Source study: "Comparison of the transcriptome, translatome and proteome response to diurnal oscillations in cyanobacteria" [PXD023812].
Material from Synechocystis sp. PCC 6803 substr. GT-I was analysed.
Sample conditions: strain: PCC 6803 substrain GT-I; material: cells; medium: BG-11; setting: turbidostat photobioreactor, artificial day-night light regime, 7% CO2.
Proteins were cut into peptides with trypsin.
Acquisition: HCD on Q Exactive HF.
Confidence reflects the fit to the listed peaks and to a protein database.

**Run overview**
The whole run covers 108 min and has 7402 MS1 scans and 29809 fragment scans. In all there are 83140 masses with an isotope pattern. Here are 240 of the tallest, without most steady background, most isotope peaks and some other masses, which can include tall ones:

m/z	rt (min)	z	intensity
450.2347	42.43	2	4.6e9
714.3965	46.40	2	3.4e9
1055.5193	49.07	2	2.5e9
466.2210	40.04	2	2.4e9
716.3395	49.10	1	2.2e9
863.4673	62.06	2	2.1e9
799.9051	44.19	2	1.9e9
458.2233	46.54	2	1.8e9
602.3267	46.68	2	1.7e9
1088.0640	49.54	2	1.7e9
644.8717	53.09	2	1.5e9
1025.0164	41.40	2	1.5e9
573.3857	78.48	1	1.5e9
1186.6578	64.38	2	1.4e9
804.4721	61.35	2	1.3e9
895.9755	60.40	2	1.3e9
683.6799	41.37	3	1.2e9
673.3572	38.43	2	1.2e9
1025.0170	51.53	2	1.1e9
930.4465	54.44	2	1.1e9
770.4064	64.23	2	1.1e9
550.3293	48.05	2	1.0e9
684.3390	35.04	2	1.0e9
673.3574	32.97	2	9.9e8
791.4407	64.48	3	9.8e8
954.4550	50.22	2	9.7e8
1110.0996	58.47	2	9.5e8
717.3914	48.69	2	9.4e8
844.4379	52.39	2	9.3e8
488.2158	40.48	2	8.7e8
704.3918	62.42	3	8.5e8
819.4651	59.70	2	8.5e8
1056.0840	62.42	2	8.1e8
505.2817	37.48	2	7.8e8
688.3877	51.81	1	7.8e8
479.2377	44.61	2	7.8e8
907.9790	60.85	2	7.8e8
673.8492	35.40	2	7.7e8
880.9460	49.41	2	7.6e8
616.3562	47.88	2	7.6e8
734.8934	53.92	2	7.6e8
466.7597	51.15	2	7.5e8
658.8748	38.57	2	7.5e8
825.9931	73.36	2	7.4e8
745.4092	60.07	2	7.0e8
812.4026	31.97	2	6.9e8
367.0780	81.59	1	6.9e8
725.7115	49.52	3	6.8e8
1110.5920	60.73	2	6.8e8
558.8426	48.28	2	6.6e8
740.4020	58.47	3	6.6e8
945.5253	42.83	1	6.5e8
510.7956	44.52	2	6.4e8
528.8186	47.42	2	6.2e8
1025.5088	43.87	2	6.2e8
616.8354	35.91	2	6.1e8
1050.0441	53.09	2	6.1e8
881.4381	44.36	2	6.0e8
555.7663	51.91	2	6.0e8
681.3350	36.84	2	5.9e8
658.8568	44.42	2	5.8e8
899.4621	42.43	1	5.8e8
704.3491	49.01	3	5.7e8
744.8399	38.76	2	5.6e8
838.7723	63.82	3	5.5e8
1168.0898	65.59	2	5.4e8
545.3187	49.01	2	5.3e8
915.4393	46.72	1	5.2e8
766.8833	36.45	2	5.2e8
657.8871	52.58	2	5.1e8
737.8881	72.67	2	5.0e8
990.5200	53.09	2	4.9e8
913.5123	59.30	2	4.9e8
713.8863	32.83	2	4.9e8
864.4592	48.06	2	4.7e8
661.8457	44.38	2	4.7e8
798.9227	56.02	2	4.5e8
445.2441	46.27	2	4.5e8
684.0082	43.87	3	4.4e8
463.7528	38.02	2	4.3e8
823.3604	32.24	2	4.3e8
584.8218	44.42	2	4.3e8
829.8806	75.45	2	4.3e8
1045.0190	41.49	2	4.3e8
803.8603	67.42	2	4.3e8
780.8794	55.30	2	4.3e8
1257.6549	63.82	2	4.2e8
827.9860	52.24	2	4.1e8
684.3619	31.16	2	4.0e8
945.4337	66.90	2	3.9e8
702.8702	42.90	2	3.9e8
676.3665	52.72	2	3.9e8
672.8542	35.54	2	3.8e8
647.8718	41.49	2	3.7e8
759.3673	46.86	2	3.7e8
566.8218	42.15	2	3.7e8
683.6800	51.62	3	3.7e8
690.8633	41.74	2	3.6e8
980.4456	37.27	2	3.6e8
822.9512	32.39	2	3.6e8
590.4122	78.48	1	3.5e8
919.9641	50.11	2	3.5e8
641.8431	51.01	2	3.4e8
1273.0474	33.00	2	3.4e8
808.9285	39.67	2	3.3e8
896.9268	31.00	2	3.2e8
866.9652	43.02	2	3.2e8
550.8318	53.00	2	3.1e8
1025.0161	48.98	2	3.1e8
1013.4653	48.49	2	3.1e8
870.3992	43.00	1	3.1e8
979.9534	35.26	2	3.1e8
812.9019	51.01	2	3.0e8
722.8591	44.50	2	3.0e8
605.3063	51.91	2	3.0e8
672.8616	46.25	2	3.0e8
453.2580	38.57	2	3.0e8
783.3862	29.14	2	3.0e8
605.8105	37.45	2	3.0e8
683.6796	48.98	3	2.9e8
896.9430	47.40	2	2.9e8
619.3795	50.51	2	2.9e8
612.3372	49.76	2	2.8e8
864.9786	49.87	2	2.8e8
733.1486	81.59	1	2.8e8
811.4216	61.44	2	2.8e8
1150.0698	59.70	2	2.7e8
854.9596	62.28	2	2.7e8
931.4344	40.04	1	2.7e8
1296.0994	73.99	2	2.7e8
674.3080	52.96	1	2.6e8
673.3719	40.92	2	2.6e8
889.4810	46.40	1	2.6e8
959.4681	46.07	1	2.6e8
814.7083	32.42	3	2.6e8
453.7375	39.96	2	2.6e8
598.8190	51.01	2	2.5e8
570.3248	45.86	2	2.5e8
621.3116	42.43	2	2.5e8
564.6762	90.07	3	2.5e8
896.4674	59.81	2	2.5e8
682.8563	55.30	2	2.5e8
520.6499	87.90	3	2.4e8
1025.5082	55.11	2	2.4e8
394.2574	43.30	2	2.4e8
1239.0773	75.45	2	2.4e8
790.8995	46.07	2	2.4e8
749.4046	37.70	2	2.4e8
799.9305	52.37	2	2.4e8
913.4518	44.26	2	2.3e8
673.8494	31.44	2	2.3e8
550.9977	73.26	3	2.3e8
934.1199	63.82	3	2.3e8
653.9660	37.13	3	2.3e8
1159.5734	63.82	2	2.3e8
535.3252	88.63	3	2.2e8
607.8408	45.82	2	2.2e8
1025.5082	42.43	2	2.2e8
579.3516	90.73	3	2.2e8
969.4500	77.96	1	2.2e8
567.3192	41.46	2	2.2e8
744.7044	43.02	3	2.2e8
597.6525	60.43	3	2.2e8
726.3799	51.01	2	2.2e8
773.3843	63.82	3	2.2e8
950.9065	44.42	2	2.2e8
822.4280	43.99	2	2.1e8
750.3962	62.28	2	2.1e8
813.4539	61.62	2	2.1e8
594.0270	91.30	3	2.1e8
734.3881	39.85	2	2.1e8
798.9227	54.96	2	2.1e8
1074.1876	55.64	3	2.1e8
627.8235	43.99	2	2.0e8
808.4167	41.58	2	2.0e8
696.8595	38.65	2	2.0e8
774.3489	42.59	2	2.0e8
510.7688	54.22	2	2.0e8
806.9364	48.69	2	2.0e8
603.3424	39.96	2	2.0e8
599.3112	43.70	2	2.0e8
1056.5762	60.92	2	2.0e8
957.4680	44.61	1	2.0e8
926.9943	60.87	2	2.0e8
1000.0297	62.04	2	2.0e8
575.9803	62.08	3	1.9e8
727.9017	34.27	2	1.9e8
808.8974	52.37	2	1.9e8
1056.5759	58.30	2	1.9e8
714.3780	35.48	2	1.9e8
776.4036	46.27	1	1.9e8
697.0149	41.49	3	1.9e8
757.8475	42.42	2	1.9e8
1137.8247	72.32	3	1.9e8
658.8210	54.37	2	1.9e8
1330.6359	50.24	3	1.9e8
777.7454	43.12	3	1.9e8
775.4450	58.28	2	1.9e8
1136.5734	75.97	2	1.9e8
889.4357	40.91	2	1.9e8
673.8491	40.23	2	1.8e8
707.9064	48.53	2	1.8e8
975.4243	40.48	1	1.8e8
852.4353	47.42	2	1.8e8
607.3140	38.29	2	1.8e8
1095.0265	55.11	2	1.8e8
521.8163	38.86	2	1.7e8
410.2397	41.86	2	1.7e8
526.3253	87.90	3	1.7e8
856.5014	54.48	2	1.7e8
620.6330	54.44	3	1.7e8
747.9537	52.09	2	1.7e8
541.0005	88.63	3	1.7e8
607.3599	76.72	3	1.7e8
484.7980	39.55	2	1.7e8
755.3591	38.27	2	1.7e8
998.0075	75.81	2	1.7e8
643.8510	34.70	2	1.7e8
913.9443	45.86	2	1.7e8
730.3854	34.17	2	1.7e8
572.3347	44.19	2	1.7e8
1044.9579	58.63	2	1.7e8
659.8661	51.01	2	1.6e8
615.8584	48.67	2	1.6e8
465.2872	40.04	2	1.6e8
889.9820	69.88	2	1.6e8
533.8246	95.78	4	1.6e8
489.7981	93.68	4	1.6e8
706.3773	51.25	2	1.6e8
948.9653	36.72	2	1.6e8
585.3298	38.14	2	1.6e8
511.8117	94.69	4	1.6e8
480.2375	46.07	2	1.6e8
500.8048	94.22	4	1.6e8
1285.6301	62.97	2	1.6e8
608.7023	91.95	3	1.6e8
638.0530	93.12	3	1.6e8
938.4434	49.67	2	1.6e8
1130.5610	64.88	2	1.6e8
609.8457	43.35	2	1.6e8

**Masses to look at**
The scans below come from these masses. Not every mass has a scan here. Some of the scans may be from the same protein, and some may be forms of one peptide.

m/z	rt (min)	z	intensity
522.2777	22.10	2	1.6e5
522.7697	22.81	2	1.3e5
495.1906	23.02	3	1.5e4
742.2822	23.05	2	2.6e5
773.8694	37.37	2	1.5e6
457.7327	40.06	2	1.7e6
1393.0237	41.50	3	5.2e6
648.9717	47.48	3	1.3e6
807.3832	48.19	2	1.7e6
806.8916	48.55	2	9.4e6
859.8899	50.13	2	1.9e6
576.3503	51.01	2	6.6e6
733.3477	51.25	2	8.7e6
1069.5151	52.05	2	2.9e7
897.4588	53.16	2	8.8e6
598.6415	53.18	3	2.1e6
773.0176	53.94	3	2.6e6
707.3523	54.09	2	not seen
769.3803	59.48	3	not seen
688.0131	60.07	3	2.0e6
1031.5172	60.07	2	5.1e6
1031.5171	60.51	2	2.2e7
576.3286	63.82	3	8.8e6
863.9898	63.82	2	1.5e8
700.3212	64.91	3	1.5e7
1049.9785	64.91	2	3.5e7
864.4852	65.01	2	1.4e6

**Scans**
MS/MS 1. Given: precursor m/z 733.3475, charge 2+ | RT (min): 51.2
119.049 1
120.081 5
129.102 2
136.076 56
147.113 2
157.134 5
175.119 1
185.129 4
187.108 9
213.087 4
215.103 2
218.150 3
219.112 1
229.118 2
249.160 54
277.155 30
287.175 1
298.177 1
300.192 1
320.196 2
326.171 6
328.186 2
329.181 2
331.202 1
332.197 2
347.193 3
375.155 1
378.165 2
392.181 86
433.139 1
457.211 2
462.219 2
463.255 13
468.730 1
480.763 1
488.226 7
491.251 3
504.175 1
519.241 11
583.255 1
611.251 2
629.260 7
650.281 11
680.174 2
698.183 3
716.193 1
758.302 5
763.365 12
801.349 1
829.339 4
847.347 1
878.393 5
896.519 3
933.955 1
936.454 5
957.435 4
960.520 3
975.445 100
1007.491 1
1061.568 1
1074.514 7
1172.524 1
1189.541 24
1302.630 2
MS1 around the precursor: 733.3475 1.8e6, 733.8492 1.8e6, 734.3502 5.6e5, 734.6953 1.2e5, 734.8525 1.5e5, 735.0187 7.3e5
Assigned peaks: 147.113 is y1 +K, 218.150 is y2 +A, 347.193 is y3 +E, 462.219 is y4 +D, 519.241 is y5 +G, 650.281 is y6 +M, 763.365 is y7 +I, 878.393 is y8 +D, 975.445 is y9 +P, 488.226 is y9^2, 1074.514 is y10 +V, 1189.541 is y11 +D, 1302.630 is y12 +L, 277.155 is b2 +YL, 392.181 is b3 +D, 491.251 is b4 +V, 129.102 is y1-H2O, 329.181 is y3-H2O, 957.435 is y9-H2O, 1172.524 is y11-NH3, 249.160 is a2, 463.255 is a4, 187.108 is internal-DV-CO, 213.087 is internal-PD, 215.103 is internal-DV, 229.118 is internal-LD, 326.171 is internal-PDI, 328.186 is internal-LDV, 433.139 is internal-MGDE, 457.211 is internal-PDIM, 629.260 is internal-PDIMGD, 136.076 is Imm-Y
Candidate: YLDVPDIMGDEAK
Confidence: secure

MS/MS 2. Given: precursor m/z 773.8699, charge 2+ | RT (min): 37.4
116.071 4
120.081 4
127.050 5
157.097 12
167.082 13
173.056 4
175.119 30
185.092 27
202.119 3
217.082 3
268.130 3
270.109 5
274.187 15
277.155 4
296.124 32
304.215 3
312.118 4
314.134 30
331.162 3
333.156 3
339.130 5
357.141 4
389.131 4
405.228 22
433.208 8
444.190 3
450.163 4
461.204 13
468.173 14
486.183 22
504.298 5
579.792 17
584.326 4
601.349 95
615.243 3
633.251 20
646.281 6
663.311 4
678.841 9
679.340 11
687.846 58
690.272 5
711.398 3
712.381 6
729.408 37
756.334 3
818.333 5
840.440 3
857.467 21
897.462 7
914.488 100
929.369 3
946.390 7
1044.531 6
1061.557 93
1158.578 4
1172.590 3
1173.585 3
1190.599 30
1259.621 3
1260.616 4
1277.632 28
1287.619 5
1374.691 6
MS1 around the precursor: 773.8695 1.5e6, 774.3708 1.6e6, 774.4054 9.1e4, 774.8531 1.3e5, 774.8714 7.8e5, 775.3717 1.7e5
Assigned peaks: 175.119 is y1 +R, 274.187 is y2 +V, 405.228 is y3 +M, 504.298 is y4 +V, 601.349 is y5 +P, 729.408 is y6 +Q, 857.467 is y7 +Q, 914.488 is y8 +G, 1061.557 is y9 +F, 1190.599 is y10 +E, 1277.632 is y11 +S, 1374.691 is y12 +P, 687.846 is y12^2, 173.056 is b2 +GD, 270.109 is b3 +P, 357.141 is b4 +S, 486.183 is b5 +E, 633.251 is b6 +F, 690.272 is b7 +G, 818.333 is b8 +Q, 946.390 is b9 +Q, 584.326 is y5-NH3, 712.381 is y6-NH3, 840.440 is y7-NH3, 897.462 is y8-NH3, 1044.531 is y9-NH3, 1172.590 is y10-H2O, 1259.621 is y11-H2O, 1260.616 is y11-NH3, 678.841 is y12-H2O^2, 339.130 is b4-H2O, 468.173 is b5-H2O, 615.243 is b6-H2O, 929.369 is b9-NH3, 157.097 is internal-PS-CO, 167.082 is internal-PS-H2O, 185.092 is internal-PS, 217.082 is internal-SE, 296.124 is internal-PSE-H2O, 314.134 is internal-PSE, 333.156 is internal-FGQ, 461.204 is internal-PSEF, 646.281 is internal-PSEFGQ, 120.081 is Imm-F, 679.340 is y12-H2O^2+i, 1173.585 is y10-H2O+i
Candidate: GDPSEFGQQPVMVR
Confidence: secure

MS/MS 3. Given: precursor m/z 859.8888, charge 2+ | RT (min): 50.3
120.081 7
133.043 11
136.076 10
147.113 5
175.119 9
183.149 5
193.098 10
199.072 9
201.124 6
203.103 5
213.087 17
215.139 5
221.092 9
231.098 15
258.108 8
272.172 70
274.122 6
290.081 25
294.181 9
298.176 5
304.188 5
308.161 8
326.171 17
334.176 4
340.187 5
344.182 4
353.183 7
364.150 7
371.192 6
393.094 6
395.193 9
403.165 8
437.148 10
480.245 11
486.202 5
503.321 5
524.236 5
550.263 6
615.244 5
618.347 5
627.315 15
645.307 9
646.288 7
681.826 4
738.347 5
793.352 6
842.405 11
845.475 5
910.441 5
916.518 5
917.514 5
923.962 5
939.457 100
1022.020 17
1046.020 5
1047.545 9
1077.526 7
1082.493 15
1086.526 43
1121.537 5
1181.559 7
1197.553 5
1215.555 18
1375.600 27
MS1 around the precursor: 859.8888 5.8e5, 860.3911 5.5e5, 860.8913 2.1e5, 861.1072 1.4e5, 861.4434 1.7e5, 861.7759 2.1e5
Assigned peaks: 147.113 is y1 +K, 294.181 is y2 +F, 480.245 is y4 +GE, 627.315 is y5 +F, 842.405 is y7 +SQ, 939.457 is y8 +P, 1086.526 is y9 +F, 1375.600 is y11 +C[+57.0215]E, 231.098 is b2 +ET, 344.182 is b3 +I, 738.347 is y6-NH3, 1197.553 is y10-H2O, 213.087 is b2-H2O, 326.171 is b3-H2O, 486.202 is b4-H2O, 615.244 is b5-H2O, 203.103 is a2, 215.139 is internal-TI, 274.122 is internal-IC[+57.0215], 290.081 is internal-C[+57.0215]E, 403.165 is internal-IC[+57.0215]E, 437.148 is internal-C[+57.0215]EF, 646.288 is internal-PSQFGE, 120.081 is Imm-F, 133.043 is Imm-C(cam)
Candidate: ETIC[+57.0215]EFPSQFGEFK
Confidence: secure

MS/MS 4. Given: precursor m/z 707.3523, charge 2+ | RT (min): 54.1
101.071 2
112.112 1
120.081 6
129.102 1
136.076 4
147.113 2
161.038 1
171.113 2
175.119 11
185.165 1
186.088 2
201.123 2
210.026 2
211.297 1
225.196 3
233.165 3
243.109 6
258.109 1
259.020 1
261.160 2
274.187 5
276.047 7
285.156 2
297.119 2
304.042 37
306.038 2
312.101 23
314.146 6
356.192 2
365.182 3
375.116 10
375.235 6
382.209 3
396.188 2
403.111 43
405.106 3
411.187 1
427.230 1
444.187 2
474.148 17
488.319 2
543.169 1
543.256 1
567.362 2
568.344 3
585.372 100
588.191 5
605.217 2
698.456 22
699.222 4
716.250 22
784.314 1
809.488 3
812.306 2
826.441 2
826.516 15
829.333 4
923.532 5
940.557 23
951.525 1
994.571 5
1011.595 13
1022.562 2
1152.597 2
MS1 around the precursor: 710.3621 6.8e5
Assigned peaks: none
Candidate: unknown

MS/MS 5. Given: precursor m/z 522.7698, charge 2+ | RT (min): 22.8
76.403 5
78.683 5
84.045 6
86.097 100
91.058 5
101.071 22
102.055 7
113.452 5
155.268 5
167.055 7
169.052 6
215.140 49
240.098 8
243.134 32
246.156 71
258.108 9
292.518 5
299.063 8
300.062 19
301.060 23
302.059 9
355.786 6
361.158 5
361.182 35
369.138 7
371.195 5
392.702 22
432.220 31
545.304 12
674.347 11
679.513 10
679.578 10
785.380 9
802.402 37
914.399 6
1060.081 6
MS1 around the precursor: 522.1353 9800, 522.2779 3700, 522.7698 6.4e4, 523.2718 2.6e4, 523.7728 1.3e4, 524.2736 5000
Assigned peaks: 246.156 is y2 +AR, 361.182 is y3 +N[+0.9840], 432.220 is y4 +A, 545.304 is y5 +L, 674.347 is y6 +E, 802.402 is y7 +Q, 243.134 is b2 +IE, 371.195 is b3 +Q, 785.380 is y7-NH3, 392.702 is y7-H2O^2, 215.140 is a2, 240.098 is internal-EQ-H2O, 258.108 is internal-EQ, 84.045 is Imm-E-H2O, 86.097 is Imm-L/I, 101.071 is Imm-Q, 102.055 is Imm-E
Candidate: IEQELAN[+0.9840]AR
Confidence: secure

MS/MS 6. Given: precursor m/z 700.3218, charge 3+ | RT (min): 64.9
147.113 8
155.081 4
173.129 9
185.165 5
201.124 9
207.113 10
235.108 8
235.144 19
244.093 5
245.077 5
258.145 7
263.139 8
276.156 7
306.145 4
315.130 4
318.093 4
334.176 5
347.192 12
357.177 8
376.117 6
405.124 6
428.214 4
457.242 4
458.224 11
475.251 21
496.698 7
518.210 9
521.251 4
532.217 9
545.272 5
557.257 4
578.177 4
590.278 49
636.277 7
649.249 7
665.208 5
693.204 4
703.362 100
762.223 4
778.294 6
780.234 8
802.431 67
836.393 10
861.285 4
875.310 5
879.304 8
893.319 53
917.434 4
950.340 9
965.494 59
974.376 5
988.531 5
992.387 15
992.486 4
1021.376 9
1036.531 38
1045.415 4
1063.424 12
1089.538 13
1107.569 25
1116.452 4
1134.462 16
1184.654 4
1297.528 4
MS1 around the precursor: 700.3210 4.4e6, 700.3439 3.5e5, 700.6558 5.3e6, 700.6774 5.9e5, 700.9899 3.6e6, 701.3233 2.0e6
Assigned peaks: 147.113 is y1 +K, 276.156 is y2 +E, 347.192 is y3 +A, 475.251 is y4 +Q, 590.278 is y5 +D, 703.362 is y6 +L, 802.431 is y7 +V, 965.494 is y8 +Y, 1036.531 is y9 +A, 1107.569 is y10 +A, 201.124 is b2 +IS, 518.210 is b5 +DSD, 649.249 is b6 +M, 778.294 is b7 +E, 893.319 is b8 +D, 992.387 is b9 +V, 1063.424 is b10 +A, 1134.462 is b11 +A, 1297.528 is b12 +Y, 258.145 is y2-H2O, 457.242 is y4-H2O, 458.224 is y4-NH3, 875.310 is b8-H2O, 974.376 is b9-H2O, 1045.415 is b10-H2O, 1116.452 is b11-H2O, 173.129 is a2, 207.113 is internal-AY-CO, 235.108 is internal-AY, 235.144 is internal-YV-CO, 244.093 is internal-DQ, 245.077 is internal-ED, 263.139 is internal-YV, 306.145 is internal-AAY, 315.130 is internal-DQA, 318.093 is internal-DSD, 334.176 is internal-AYV, 357.177 is internal-LDQ, 376.117 is internal-DME, 405.124 is internal-SDSD, 428.214 is internal-LDQA
Candidate: ISDSDMEDVAAYVLDQAEK
Confidence: secure

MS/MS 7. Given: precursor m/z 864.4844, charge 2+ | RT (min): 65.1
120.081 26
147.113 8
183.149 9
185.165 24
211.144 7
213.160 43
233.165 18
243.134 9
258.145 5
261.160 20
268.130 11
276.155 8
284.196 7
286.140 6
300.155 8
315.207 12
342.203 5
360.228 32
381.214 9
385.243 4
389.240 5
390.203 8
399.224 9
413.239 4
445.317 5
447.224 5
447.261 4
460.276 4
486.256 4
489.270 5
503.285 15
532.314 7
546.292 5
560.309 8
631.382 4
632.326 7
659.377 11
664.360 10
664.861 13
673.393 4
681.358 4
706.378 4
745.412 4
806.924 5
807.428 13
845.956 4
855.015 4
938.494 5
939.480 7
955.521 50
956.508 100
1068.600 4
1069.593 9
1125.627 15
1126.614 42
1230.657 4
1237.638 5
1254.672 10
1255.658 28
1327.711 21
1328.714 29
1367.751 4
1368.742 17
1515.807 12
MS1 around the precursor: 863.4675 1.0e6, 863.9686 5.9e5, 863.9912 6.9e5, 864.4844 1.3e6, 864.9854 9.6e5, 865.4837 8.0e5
Assigned peaks: 147.113 is y1 +K, 276.155 is y2 +E, 389.240 is y3 +L, 503.285 is y4 +N, 632.326 is y5 +Q[+0.9840], 745.412 is y6 +L, 956.508 is y8 +PN, 1069.593 is y9 +L, 1126.614 is y10 +G, 1255.658 is y11 +E, 1368.742 is y12 +L, 1515.807 is y13 +F, 213.160 is b2 +VL, 360.228 is b3 +F, 659.377 is b6 +LEG, 258.145 is y2-H2O, 486.256 is y4-NH3, 938.494 is y8-H2O, 939.480 is y8-NH3, 1237.638 is y11-H2O, 185.165 is a2, 631.382 is a6, 183.149 is internal-LP-CO, 211.144 is internal-LP, 233.165 is internal-LF-CO, 243.134 is internal-LE, 261.160 is internal-LF, 300.155 is internal-LEG, 390.203 is internal-FLE, 413.239 is internal-LEGL, 447.224 is internal-FLEG, 681.358 is internal-PNLQ[+0.9840]NL, 120.081 is Imm-F
Candidate: VLFLEGLPNLQ[+0.9840]NLEK
Confidence: probable

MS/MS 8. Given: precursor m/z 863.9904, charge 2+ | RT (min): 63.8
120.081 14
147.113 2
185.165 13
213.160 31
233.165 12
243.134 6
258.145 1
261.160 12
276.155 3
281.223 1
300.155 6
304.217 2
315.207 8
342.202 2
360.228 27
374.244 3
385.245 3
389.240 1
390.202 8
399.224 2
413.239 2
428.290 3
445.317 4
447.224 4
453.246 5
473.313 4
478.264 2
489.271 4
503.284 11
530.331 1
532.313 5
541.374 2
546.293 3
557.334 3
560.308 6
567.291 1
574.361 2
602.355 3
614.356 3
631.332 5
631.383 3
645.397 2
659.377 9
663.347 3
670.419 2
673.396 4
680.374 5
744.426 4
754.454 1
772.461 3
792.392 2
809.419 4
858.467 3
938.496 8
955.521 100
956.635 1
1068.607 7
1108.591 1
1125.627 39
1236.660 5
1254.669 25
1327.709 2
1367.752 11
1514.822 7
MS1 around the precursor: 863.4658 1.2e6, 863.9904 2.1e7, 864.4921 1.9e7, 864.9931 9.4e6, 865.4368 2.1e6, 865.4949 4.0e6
Relative to scan 7, this peptide measures about 0.99 Da lighter. Recurring here: scan 7's b2, b3, b6, y1, y2, y3 and y4. Moved by the same mass: scan 7's y6 to 744.426, y8 to 955.521, y9 to 1068.607, y10 to 1125.627, y11 to 1254.669.
Assigned peaks: 147.113 is y1 +K, 276.155 is y2 +E, 389.240 is y3 +L, 503.284 is y4 +N, 744.426 is y6 +LQ, 858.467 is y7 +N, 955.521 is y8 +P, 478.264 is y8^2, 1068.607 is y9 +L, 1125.627 is y10 +G, 1254.669 is y11 +E, 1367.752 is y12 +L, 1514.822 is y13 +F, 213.160 is b2 +VL, 360.228 is b3 +F, 473.313 is b4 +L, 602.355 is b5 +E, 659.377 is b6 +G, 772.461 is b7 +L, 258.145 is y2-H2O, 938.496 is y8-NH3, 1108.591 is y10-NH3, 1236.660 is y11-H2O, 754.454 is b7-H2O, 185.165 is a2, 445.317 is a4, 574.361 is a5, 631.383 is a6, 233.165 is internal-LF-CO, 243.134 is internal-LE, 261.160 is internal-LF, 300.155 is internal-LEG, 374.244 is internal-LFL, 390.202 is internal-FLE, 413.239 is internal-LEGL, 447.224 is internal-FLEG, 453.246 is internal-PNLQ, 567.291 is internal-PNLQN, 680.374 is internal-PNLQNL, 120.081 is Imm-F
Candidate: VLFLEGLPNLQNLEK
Confidence: secure

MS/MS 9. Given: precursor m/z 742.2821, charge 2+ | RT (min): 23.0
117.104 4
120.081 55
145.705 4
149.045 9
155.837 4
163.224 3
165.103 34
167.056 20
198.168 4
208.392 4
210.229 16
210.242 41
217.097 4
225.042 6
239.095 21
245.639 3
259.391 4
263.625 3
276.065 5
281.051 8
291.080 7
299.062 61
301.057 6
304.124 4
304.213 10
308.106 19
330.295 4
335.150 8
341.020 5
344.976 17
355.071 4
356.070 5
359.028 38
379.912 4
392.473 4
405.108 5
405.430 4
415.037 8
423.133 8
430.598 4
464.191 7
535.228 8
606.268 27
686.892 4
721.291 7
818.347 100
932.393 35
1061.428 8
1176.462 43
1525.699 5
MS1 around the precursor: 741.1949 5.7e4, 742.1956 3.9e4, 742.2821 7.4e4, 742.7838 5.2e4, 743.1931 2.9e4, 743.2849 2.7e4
Assigned peaks: 335.150 is y2 +C[+57.0215]R, 464.191 is y3 +E, 535.228 is y4 +A, 606.268 is y5 +A, 721.291 is y6 +D, 818.347 is y7 +P, 932.393 is y8 +N, 1061.428 is y9 +E, 1176.462 is y10 +D, 308.106 is b2 +FC[+57.0215], 423.133 is b3 +D, 276.065 is internal-C[+57.0215]D, 405.108 is internal-C[+57.0215]DE, 120.081 is Imm-F
Candidate: FC[+57.0215]DENPDAAEC[+57.0215]R
Confidence: secure

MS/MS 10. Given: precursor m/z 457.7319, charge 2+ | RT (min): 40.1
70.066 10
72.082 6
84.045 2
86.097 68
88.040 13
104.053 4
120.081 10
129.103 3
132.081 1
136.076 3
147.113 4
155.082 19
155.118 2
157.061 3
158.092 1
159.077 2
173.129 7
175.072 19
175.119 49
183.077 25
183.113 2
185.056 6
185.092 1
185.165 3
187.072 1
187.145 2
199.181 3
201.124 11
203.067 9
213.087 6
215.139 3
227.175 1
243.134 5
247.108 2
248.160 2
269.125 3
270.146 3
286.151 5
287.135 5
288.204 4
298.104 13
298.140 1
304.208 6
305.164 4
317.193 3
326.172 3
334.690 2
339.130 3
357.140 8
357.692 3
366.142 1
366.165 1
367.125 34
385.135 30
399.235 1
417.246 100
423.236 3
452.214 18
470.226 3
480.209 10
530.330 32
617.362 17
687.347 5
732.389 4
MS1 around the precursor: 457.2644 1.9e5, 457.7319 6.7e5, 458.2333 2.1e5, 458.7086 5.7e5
Assigned peaks: 175.119 is y1 +R, 417.246 is y3 +IE, 530.330 is y4 +L, 617.362 is y5 +S, 732.389 is y6 +D, 183.077 is b2 +[-17.0265]-QA, 298.104 is b3 +D, 385.135 is b4 +S, 158.092 is y1-NH3, 286.151 is y2-H2O, 287.135 is y2-NH3, 399.235 is y3-H2O, 357.692 is y6-H2O^2, 367.125 is b4-H2O, 480.209 is b5-H2O, 84.045 is a1, 155.082 is a2, 357.140 is a4, 159.077 is internal-AD-CO, 173.129 is internal-SL-CO, 175.072 is internal-DS-CO, 183.113 is internal-SL-H2O, 185.056 is internal-DS-H2O, 187.072 is internal-AD, 199.181 is internal-LI-CO, 201.124 is internal-SL, 203.067 is internal-DS, 215.139 is internal-IE-CO, 227.175 is internal-LI, 243.134 is internal-IE, 86.097 is Imm-L/I, 88.040 is Imm-D
Candidate: [-17.0265]-QADSLIER
Confidence: secure

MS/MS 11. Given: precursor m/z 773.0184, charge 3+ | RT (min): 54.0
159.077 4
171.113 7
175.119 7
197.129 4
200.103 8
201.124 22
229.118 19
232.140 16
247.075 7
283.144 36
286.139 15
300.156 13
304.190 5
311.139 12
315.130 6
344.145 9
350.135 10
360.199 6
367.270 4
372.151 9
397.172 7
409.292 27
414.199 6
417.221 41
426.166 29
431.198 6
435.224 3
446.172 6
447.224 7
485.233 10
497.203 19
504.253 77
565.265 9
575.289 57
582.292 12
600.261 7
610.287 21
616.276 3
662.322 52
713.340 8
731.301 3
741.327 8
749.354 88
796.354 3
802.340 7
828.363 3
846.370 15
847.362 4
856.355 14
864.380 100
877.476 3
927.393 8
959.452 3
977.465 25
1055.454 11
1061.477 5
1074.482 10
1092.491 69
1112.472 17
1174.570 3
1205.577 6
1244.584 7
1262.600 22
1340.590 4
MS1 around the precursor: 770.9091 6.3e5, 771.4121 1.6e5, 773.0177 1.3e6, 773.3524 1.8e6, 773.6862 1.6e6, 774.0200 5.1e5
Assigned peaks: none
Candidate: none found

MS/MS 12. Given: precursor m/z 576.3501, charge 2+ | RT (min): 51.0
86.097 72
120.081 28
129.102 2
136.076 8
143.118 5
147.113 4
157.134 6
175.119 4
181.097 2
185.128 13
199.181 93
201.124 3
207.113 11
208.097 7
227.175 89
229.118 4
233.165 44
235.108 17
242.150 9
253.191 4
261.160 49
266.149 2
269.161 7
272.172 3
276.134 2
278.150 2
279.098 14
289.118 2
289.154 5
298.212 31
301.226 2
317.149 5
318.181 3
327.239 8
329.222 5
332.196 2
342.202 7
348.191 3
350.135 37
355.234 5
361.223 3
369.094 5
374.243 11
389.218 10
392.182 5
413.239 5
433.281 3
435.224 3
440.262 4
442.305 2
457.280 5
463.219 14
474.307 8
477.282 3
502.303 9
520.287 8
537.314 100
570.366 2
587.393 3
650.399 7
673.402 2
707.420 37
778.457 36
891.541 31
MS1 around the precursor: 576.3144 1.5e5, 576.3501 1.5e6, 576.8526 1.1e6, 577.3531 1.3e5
Assigned peaks: 175.119 is y1 +R, 272.172 is y2 +P, 440.262 is y4 +PA, 537.314 is y5 +P, 269.161 is y5^2, 650.399 is y6 +I, 707.420 is y7 +G, 778.457 is y8 +A, 891.541 is y9 +L, 261.160 is b2 +FL, 374.243 is b3 +L, 502.303 is b5 +AG, 520.287 is y5-NH3, 233.165 is a2, 474.307 is a5, 157.134 is internal-LA-CO, 185.128 is internal-LA, 199.181 is internal-LL-CO, 227.175 is internal-LL, 242.150 is internal-LAG, 266.149 is internal-PPA, 298.212 is internal-LLA, 355.234 is internal-LLAG, 86.097 is Imm-L/I, 120.081 is Imm-F
Candidate: FLLAGIPPAPR
Confidence: secure

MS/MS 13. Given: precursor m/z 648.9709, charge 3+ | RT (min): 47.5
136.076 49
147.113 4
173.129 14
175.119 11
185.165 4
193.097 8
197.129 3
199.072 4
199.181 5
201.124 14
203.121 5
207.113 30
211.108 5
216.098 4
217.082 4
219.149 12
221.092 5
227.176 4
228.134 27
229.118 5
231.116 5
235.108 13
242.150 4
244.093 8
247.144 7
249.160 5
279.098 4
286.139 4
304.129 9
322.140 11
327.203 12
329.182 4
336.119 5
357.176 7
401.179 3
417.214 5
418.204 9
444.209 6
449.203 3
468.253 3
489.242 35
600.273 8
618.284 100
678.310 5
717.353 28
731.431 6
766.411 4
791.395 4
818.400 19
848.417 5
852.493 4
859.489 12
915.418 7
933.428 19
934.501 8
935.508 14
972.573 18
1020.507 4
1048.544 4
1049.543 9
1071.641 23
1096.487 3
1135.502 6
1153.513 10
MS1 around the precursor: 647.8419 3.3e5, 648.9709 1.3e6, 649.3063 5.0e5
Assigned peaks: 175.119 is y1 +R, 418.204 is y3 +NE, 489.242 is y4 +A, 618.284 is y5 +E, 717.353 is y6 +V, 818.400 is y7 +T, 933.428 is y8 +D, 1096.487 is y9 +Y, 1153.513 is y10 +G, 235.108 is b2 +AY, 322.140 is b3 +S, 678.310 is b6 +LQD, 791.395 is b7 +L, 848.417 is b8 +G, 401.179 is y3-NH3, 600.273 is y5-H2O, 915.418 is y8-H2O, 1135.502 is y10-H2O, 304.129 is b3-H2O, 417.214 is b4-H2O, 207.113 is a2, 173.129 is internal-SL-CO, 193.097 is internal-GY-CO, 199.072 is internal-DT-H2O, 201.124 is internal-SL, 216.098 is internal-QD-CO, 217.082 is internal-DT, 221.092 is internal-GY, 229.118 is internal-DL, 242.150 is internal-LQ, 244.093 is internal-QD, 279.098 is internal-YD, 286.139 is internal-DLG, 329.182 is internal-SLQ, 336.119 is internal-GYD, 357.176 is internal-LQD, 444.209 is internal-SLQD, 449.203 is internal-DLGY, 136.076 is Imm-Y
Candidate: AYSLQDLGYDTVEANER isolated at M+1
Confidence: secure

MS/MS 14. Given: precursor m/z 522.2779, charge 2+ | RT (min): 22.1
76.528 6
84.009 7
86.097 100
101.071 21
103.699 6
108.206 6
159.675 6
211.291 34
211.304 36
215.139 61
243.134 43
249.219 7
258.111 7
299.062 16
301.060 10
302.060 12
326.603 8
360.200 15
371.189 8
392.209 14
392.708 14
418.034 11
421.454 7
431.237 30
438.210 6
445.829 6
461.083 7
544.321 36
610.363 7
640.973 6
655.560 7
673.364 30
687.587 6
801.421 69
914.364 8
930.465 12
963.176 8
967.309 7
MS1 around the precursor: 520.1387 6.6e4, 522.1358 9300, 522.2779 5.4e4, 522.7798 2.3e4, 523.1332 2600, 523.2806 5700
Against scan 5, the neutral mass is about 0.98 Da lighter. The peaks in common include that scan's b2 and b3. Moved by the same mass: scan 5's y3 to 360.200, y4 to 431.237, y5 to 544.321, y6 to 673.364, y7 to 801.421.
Assigned peaks: 360.200 is y3 +NAR, 431.237 is y4 +A, 544.321 is y5 +L, 673.364 is y6 +E, 801.421 is y7 +Q, 930.465 is y8 +E, 243.134 is b2 +IE, 371.189 is b3 +Q, 392.209 is y7-H2O^2, 215.139 is a2, 258.111 is internal-EQ, 86.097 is Imm-L/I, 101.071 is Imm-Q
Candidate: IEQELANAR
Confidence: secure

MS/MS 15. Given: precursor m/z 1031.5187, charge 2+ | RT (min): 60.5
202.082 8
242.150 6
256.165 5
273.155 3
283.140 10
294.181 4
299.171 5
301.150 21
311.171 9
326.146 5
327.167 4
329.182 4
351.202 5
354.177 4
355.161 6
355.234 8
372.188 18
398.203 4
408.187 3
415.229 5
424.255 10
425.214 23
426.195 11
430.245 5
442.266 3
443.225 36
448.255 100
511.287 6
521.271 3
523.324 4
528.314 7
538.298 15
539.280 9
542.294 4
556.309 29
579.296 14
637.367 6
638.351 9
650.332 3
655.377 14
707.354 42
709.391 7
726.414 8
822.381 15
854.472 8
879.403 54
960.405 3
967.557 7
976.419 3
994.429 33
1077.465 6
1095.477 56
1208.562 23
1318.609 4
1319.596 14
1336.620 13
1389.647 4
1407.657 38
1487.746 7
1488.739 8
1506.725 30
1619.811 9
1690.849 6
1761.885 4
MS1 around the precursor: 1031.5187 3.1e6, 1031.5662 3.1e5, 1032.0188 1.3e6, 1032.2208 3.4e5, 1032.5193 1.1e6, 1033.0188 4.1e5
Assigned peaks: 294.181 is y2 +FK, 351.202 is y3 +G, 448.255 is y4 +P, 579.296 is y5 +M, 650.332 is y6 +A, 707.354 is y7 +G, 822.381 is y8 +N[+0.9840], 879.403 is y9 +G, 994.429 is y10 +N[+0.9840], 1095.477 is y11 +T, 1208.562 is y12 +I, 1336.620 is y13 +Q, 1407.657 is y14 +A, 1506.725 is y15 +V, 1619.811 is y16 +I, 1690.849 is y17 +A, 1761.885 is y18 +A, 202.082 is b2 +NS, 301.150 is b3 +V, 372.188 is b4 +A, 443.225 is b5 +A, 556.309 is b6 +I, 655.377 is b7 +V, 726.414 is b8 +A, 854.472 is b9 +Q, 967.557 is b10 +I, 430.245 is y4-H2O, 1077.465 is y11-H2O, 1318.609 is y13-H2O, 1319.596 is y13-NH3, 1389.647 is y14-H2O, 283.140 is b3-H2O, 354.177 is b4-H2O, 355.161 is b4-NH3, 425.214 is b5-H2O, 426.195 is b5-NH3, 538.298 is b6-H2O, 539.280 is b6-NH3, 637.367 is b7-H2O, 638.351 is b7-NH3, 709.391 is b8-NH3, 273.155 is a3, 415.229 is a5, 528.314 is a6, 242.150 is internal-QI, 256.165 is internal-AAI, 299.171 is internal-VAQ, 329.182 is internal-SVAA, 355.234 is internal-VAAI
Candidate: NSVAAIVAQITN[+0.9840]GN[+0.9840]GAMPGFK
Confidence: secure

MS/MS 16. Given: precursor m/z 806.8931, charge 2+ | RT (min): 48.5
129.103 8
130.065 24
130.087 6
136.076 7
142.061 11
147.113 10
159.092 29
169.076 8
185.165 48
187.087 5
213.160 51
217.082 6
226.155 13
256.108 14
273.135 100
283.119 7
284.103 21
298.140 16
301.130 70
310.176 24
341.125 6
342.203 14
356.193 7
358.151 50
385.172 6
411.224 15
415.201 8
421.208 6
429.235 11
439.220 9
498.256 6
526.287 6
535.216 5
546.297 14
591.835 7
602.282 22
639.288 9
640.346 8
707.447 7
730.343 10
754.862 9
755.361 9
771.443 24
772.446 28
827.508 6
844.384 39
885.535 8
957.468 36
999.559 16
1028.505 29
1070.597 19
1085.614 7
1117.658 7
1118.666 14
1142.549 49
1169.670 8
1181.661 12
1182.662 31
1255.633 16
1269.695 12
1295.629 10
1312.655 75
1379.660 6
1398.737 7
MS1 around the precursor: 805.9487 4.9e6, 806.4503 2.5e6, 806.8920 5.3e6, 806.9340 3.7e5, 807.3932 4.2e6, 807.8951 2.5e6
Assigned peaks: 147.113 is y1 +K, 310.176 is y2 +Y, 439.220 is y3 +E, 602.282 is y4 +Y, 730.343 is y5 +Q, 844.384 is y6 +N, 957.468 is y7 +L, 1028.505 is y8 +A, 1142.549 is y9 +N, 1255.633 is y10 +L, 1312.655 is y11 +G, 301.130 is b2 +NW, 358.151 is b3 +G, 129.103 is y1-H2O, 130.087 is y1-NH3, 421.208 is y3-H2O, 1295.629 is y11-NH3, 283.119 is b2-H2O, 284.103 is b2-NH3, 341.125 is b3-NH3, 639.288 is b6-NH3, 273.135 is a2, 356.193 is internal-LNQ, 535.216 is internal-NQYE, 136.076 is Imm-Y, 159.092 is Imm-W
Candidate: NWGLNALNQYEYK
Confidence: secure
Likely co-fragmented peptide: VLESPAELPKPM[+15.9949]AVI (2+), giving 213.160 is b2, 342.203 is b3, 429.235 is b4, 526.287 is b5, 546.297 is y5, 771.443 is y7, 1181.661 is y11

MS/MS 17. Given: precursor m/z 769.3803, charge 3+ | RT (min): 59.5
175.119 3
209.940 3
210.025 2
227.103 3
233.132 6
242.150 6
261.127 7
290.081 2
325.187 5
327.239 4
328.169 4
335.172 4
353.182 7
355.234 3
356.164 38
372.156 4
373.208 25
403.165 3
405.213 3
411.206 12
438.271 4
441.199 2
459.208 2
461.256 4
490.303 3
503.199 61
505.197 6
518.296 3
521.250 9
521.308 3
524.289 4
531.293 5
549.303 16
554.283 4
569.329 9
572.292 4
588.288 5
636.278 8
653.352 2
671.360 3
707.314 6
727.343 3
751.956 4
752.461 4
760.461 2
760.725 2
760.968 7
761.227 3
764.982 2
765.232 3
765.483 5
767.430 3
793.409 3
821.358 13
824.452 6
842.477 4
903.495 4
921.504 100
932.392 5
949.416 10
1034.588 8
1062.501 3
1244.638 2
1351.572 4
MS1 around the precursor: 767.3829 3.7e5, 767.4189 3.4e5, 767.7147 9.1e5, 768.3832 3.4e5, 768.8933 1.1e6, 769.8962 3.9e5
Assigned peaks: 175.119 is y1 +R, 521.250 is y5, 261.127 is y5^2, 636.278 is y6 +D, 707.314 is y7 +A, 821.358 is y8 +N, 949.416 is y9 +Q, 1062.501 is y10 +I, 1351.572 is y12 +C[+57.0215]E, 242.150 is b3 +LAG, 355.234 is b4 +L, 518.296 is b5 +Y, 842.477 is b9, 1244.638 is b12 +IC[+57.0215]E, 932.392 is y9-NH3, 327.239 is a4, 490.303 is a5
Candidate: LAGLYPAGVIC[+57.0215]EIQNADGSMAR
Confidence: secure

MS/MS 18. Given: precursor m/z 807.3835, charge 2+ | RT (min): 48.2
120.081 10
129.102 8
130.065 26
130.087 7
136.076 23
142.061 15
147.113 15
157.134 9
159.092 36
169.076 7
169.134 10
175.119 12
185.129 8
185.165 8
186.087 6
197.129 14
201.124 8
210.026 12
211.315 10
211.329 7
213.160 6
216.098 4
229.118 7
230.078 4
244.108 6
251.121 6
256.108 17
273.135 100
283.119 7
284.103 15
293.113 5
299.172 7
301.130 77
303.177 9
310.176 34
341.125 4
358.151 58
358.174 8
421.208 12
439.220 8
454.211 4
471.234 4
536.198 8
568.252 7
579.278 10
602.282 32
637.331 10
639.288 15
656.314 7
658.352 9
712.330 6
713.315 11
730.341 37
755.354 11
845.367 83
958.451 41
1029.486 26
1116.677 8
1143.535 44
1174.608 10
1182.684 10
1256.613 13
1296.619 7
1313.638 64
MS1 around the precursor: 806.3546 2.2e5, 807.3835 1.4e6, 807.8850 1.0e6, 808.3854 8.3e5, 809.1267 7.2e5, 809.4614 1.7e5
Relative to scan 16, the neutral mass is about 0.98 Da heavier. Recurring here: scan 16's b2, b3, y1, y2, y3, y4 and y5. Moved by the same mass: that scan's y6 to 845.367, y7 to 958.451, y8 to 1029.486, y9 to 1143.535, y10 to 1256.613.
Assigned peaks: 147.113 is y1 +K, 310.176 is y2 +Y, 439.220 is y3 +E, 602.282 is y4 +Y, 730.341 is y5 +Q, 845.367 is y6 +N[+0.9840], 958.451 is y7 +L, 1029.486 is y8 +A, 1143.535 is y9 +N, 1256.613 is y10 +L, 1313.638 is y11 +G, 301.130 is b2 +NW, 358.151 is b3 +G, 471.234 is b4 +L, 656.314 is b6 +NA, 129.102 is y1-H2O, 130.087 is y1-NH3, 421.208 is y3-H2O, 712.330 is y5-H2O, 713.315 is y5-NH3, 1296.619 is y11-NH3, 283.119 is b2-H2O, 284.103 is b2-NH3, 341.125 is b3-NH3, 454.211 is b4-NH3, 568.252 is b5-NH3, 639.288 is b6-NH3, 273.135 is a2, 157.134 is internal-AL-CO, 185.129 is internal-AL, 186.087 is internal-NA, 201.124 is internal-LN[+0.9840]-CO, 229.118 is internal-LN[+0.9840], 244.108 is internal-WG, 293.113 is internal-YE, 299.172 is internal-LNA, 536.198 is internal-N[+0.9840]QYE, 136.076 is Imm-Y, 159.092 is Imm-W
Candidate: NWGLNALN[+0.9840]QYEYK
Confidence: secure

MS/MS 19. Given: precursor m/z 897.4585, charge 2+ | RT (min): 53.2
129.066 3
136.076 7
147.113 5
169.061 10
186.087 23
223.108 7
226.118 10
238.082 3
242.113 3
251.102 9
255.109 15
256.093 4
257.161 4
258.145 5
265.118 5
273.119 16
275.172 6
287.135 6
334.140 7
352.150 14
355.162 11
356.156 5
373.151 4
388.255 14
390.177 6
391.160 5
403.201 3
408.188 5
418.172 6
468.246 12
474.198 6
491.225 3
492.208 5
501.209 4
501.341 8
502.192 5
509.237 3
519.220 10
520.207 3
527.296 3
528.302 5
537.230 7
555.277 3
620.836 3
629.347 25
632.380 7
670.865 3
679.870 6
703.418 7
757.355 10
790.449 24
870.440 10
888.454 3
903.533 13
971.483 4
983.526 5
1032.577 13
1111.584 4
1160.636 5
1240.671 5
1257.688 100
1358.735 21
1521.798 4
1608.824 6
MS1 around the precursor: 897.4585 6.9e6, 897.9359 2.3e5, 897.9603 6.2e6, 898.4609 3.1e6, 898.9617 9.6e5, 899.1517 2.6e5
Assigned peaks: 147.113 is y1 +K, 275.172 is y2 +Q, 388.255 is y3 +L, 501.341 is y4 +I, 632.380 is y5 +M, 703.418 is y6 +A, 790.449 is y7 +S, 903.533 is y8 +I, 1032.577 is y9 +E, 1160.636 is y10 +Q, 1257.688 is y11 +P, 629.347 is y11^2, 1358.735 is y12 +T, 679.870 is y12^2, 1521.798 is y13 +Y, 1608.824 is y14 +S, 186.087 is b2 +GQ, 273.119 is b3 +S, 537.230 is b5 +YT, 257.161 is y2-H2O, 258.145 is y2-NH3, 1240.671 is y11-NH3, 620.836 is y11-NH3^2, 670.865 is y12-H2O^2, 169.061 is b2-NH3, 255.109 is b3-H2O, 256.093 is b3-NH3, 418.172 is b4-H2O, 519.220 is b5-H2O, 520.207 is b5-NH3, 509.237 is a5, 888.454 is prec-H2O^2, 223.108 is internal-SY-CO, 226.118 is internal-PQ, 251.102 is internal-SY, 265.118 is internal-YT, 334.140 is internal-SYT-H2O, 352.150 is internal-SYT, 355.162 is internal-PQE, 403.201 is internal-ISAM, 468.246 is internal-PQEI, 555.277 is internal-PQEIS, 136.076 is Imm-Y
Candidate: GQSYTPQEISAMILQK
Confidence: secure

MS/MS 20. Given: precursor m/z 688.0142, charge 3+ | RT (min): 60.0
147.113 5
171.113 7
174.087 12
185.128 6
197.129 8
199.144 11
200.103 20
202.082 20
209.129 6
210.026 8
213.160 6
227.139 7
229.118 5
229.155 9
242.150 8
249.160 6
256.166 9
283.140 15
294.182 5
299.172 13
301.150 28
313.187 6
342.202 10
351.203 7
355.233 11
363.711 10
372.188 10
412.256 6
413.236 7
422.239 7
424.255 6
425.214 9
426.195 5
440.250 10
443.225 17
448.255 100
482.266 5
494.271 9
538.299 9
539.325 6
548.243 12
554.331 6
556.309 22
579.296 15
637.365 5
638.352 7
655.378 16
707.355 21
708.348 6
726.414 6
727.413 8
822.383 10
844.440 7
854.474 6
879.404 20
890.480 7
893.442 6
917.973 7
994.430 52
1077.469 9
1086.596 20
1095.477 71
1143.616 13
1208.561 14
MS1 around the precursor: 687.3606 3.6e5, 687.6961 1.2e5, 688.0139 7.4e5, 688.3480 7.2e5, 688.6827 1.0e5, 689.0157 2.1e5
Same neutral mass as scan 15, at another charge and at about the same time. Recurring here: that scan's y4, y5, y7, y8, y9, y10, y11 and y12.
Assigned peaks: 147.113 is y1 +K, 294.182 is y2 +F, 351.203 is y3 +G, 448.255 is y4 +P, 579.296 is y5 +M, 707.355 is y7 +GA, 822.383 is y8 +N[+0.9840], 879.404 is y9 +G, 994.430 is y10 +N[+0.9840], 1095.477 is y11 +T, 548.243 is y11^2, 1208.561 is y12 +I, 202.082 is b2 +NS, 301.150 is b3 +V, 372.188 is b4 +A, 443.225 is b5 +A, 556.309 is b6 +I, 655.378 is b7 +V, 726.414 is b8 +A, 854.474 is b9 +Q, 1077.469 is y11-H2O, 283.140 is b3-H2O, 425.214 is b5-H2O, 426.195 is b5-NH3, 538.299 is b6-H2O, 637.365 is b7-H2O, 638.352 is b7-NH3, 174.087 is a2, 171.113 is internal-VA, 185.128 is internal-AI, 200.103 is internal-AQ, 213.160 is internal-IV, 242.150 is internal-QI, 256.166 is internal-AAI, 299.172 is internal-VAQ, 313.187 is internal-AQI, 355.233 is internal-VAAI, 412.256 is internal-IVAQ
Candidate: NSVAAIVAQITN[+0.9840]GN[+0.9840]GAMPGFK
Confidence: secure

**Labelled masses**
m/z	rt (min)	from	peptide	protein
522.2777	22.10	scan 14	IEQELANAR	Ssl3364 protein (P73654)
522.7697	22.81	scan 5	IEQELAN[+0.9840]AR	Ssl3364 protein (P73654)
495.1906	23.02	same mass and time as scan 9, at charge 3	FC[+57.0215]DENPDAAEC[+57.0215]R	Ssl3364 protein (P73654)
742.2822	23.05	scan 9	FC[+57.0215]DENPDAAEC[+57.0215]R	Ssl3364 protein (P73654)
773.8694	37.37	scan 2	GDPSEFGQQPVMVR	ribBA
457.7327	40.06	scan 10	[-17.0265]-QADSLIER	bfrB
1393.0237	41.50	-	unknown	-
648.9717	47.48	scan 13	AYSLQDLGYDTVEANER isolated at M+1	ribBA
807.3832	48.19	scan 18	NWGLNALN[+0.9840]QYEYK	bfrB
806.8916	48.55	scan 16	NWGLNALNQYEYK	bfrB
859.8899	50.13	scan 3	ETIC[+57.0215]EFPSQFGEFK	ribBA
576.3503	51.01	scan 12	FLLAGIPPAPR	dnaK1
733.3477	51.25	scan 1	YLDVPDIMGDEAK	phaC
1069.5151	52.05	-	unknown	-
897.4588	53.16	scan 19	GQSYTPQEISAMILQK	dnaK1
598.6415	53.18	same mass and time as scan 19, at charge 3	GQSYTPQEISAMILQK	dnaK1
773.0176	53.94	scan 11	unknown	-
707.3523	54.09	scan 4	unknown	-
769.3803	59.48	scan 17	LAGLYPAGVIC[+57.0215]EIQNADGSMAR	ribBA
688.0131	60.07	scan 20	NSVAAIVAQITN[+0.9840]GN[+0.9840]GAMPGFK	petJ
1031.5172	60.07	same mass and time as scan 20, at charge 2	NSVAAIVAQITN[+0.9840]GN[+0.9840]GAMPGFK	petJ
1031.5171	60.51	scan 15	NSVAAIVAQITN[+0.9840]GN[+0.9840]GAMPGFK	petJ
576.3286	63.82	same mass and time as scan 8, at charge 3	VLFLEGLPNLQNLEK	bfrB
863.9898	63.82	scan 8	VLFLEGLPNLQNLEK	bfrB
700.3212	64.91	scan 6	ISDSDMEDVAAYVLDQAEK	petJ
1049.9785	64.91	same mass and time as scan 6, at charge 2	ISDSDMEDVAAYVLDQAEK	petJ
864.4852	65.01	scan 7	VLFLEGLPNLQ[+0.9840]NLEK	bfrB

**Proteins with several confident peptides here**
- Scans 2, 3, 13 and 17: 4 peptides of Riboflavin biosynthesis protein RibBA (ribBA, P74104). These scans cover residues 154-175, 210-223, 242-255 and 310-326 of its 556 residues.
- Scans 5, 9 and 14: 2 peptides of Ssl3364 protein (ssl3364, P73654). These scans cover residues 8-16 and 59-70 of its 74 residues.
- Scans 6, 15 and 20: 2 peptides of Cytochrome c6 (petJ, P46445). These scans cover residues 77-97 and 100-118 of its 120 residues.
- Scans 7, 8, 10, 16 and 18: 3 peptides of Bacterioferritin BfrB (bfrB, P73287). These scans cover residues 34-46 and 54-76 of its 157 residues.
- Scans 12 and 19: 2 peptides of Chaperone protein dnaK1 (dnaK1, Q55154). These scans cover residues 105-120 and 452-462 of its 692 residues.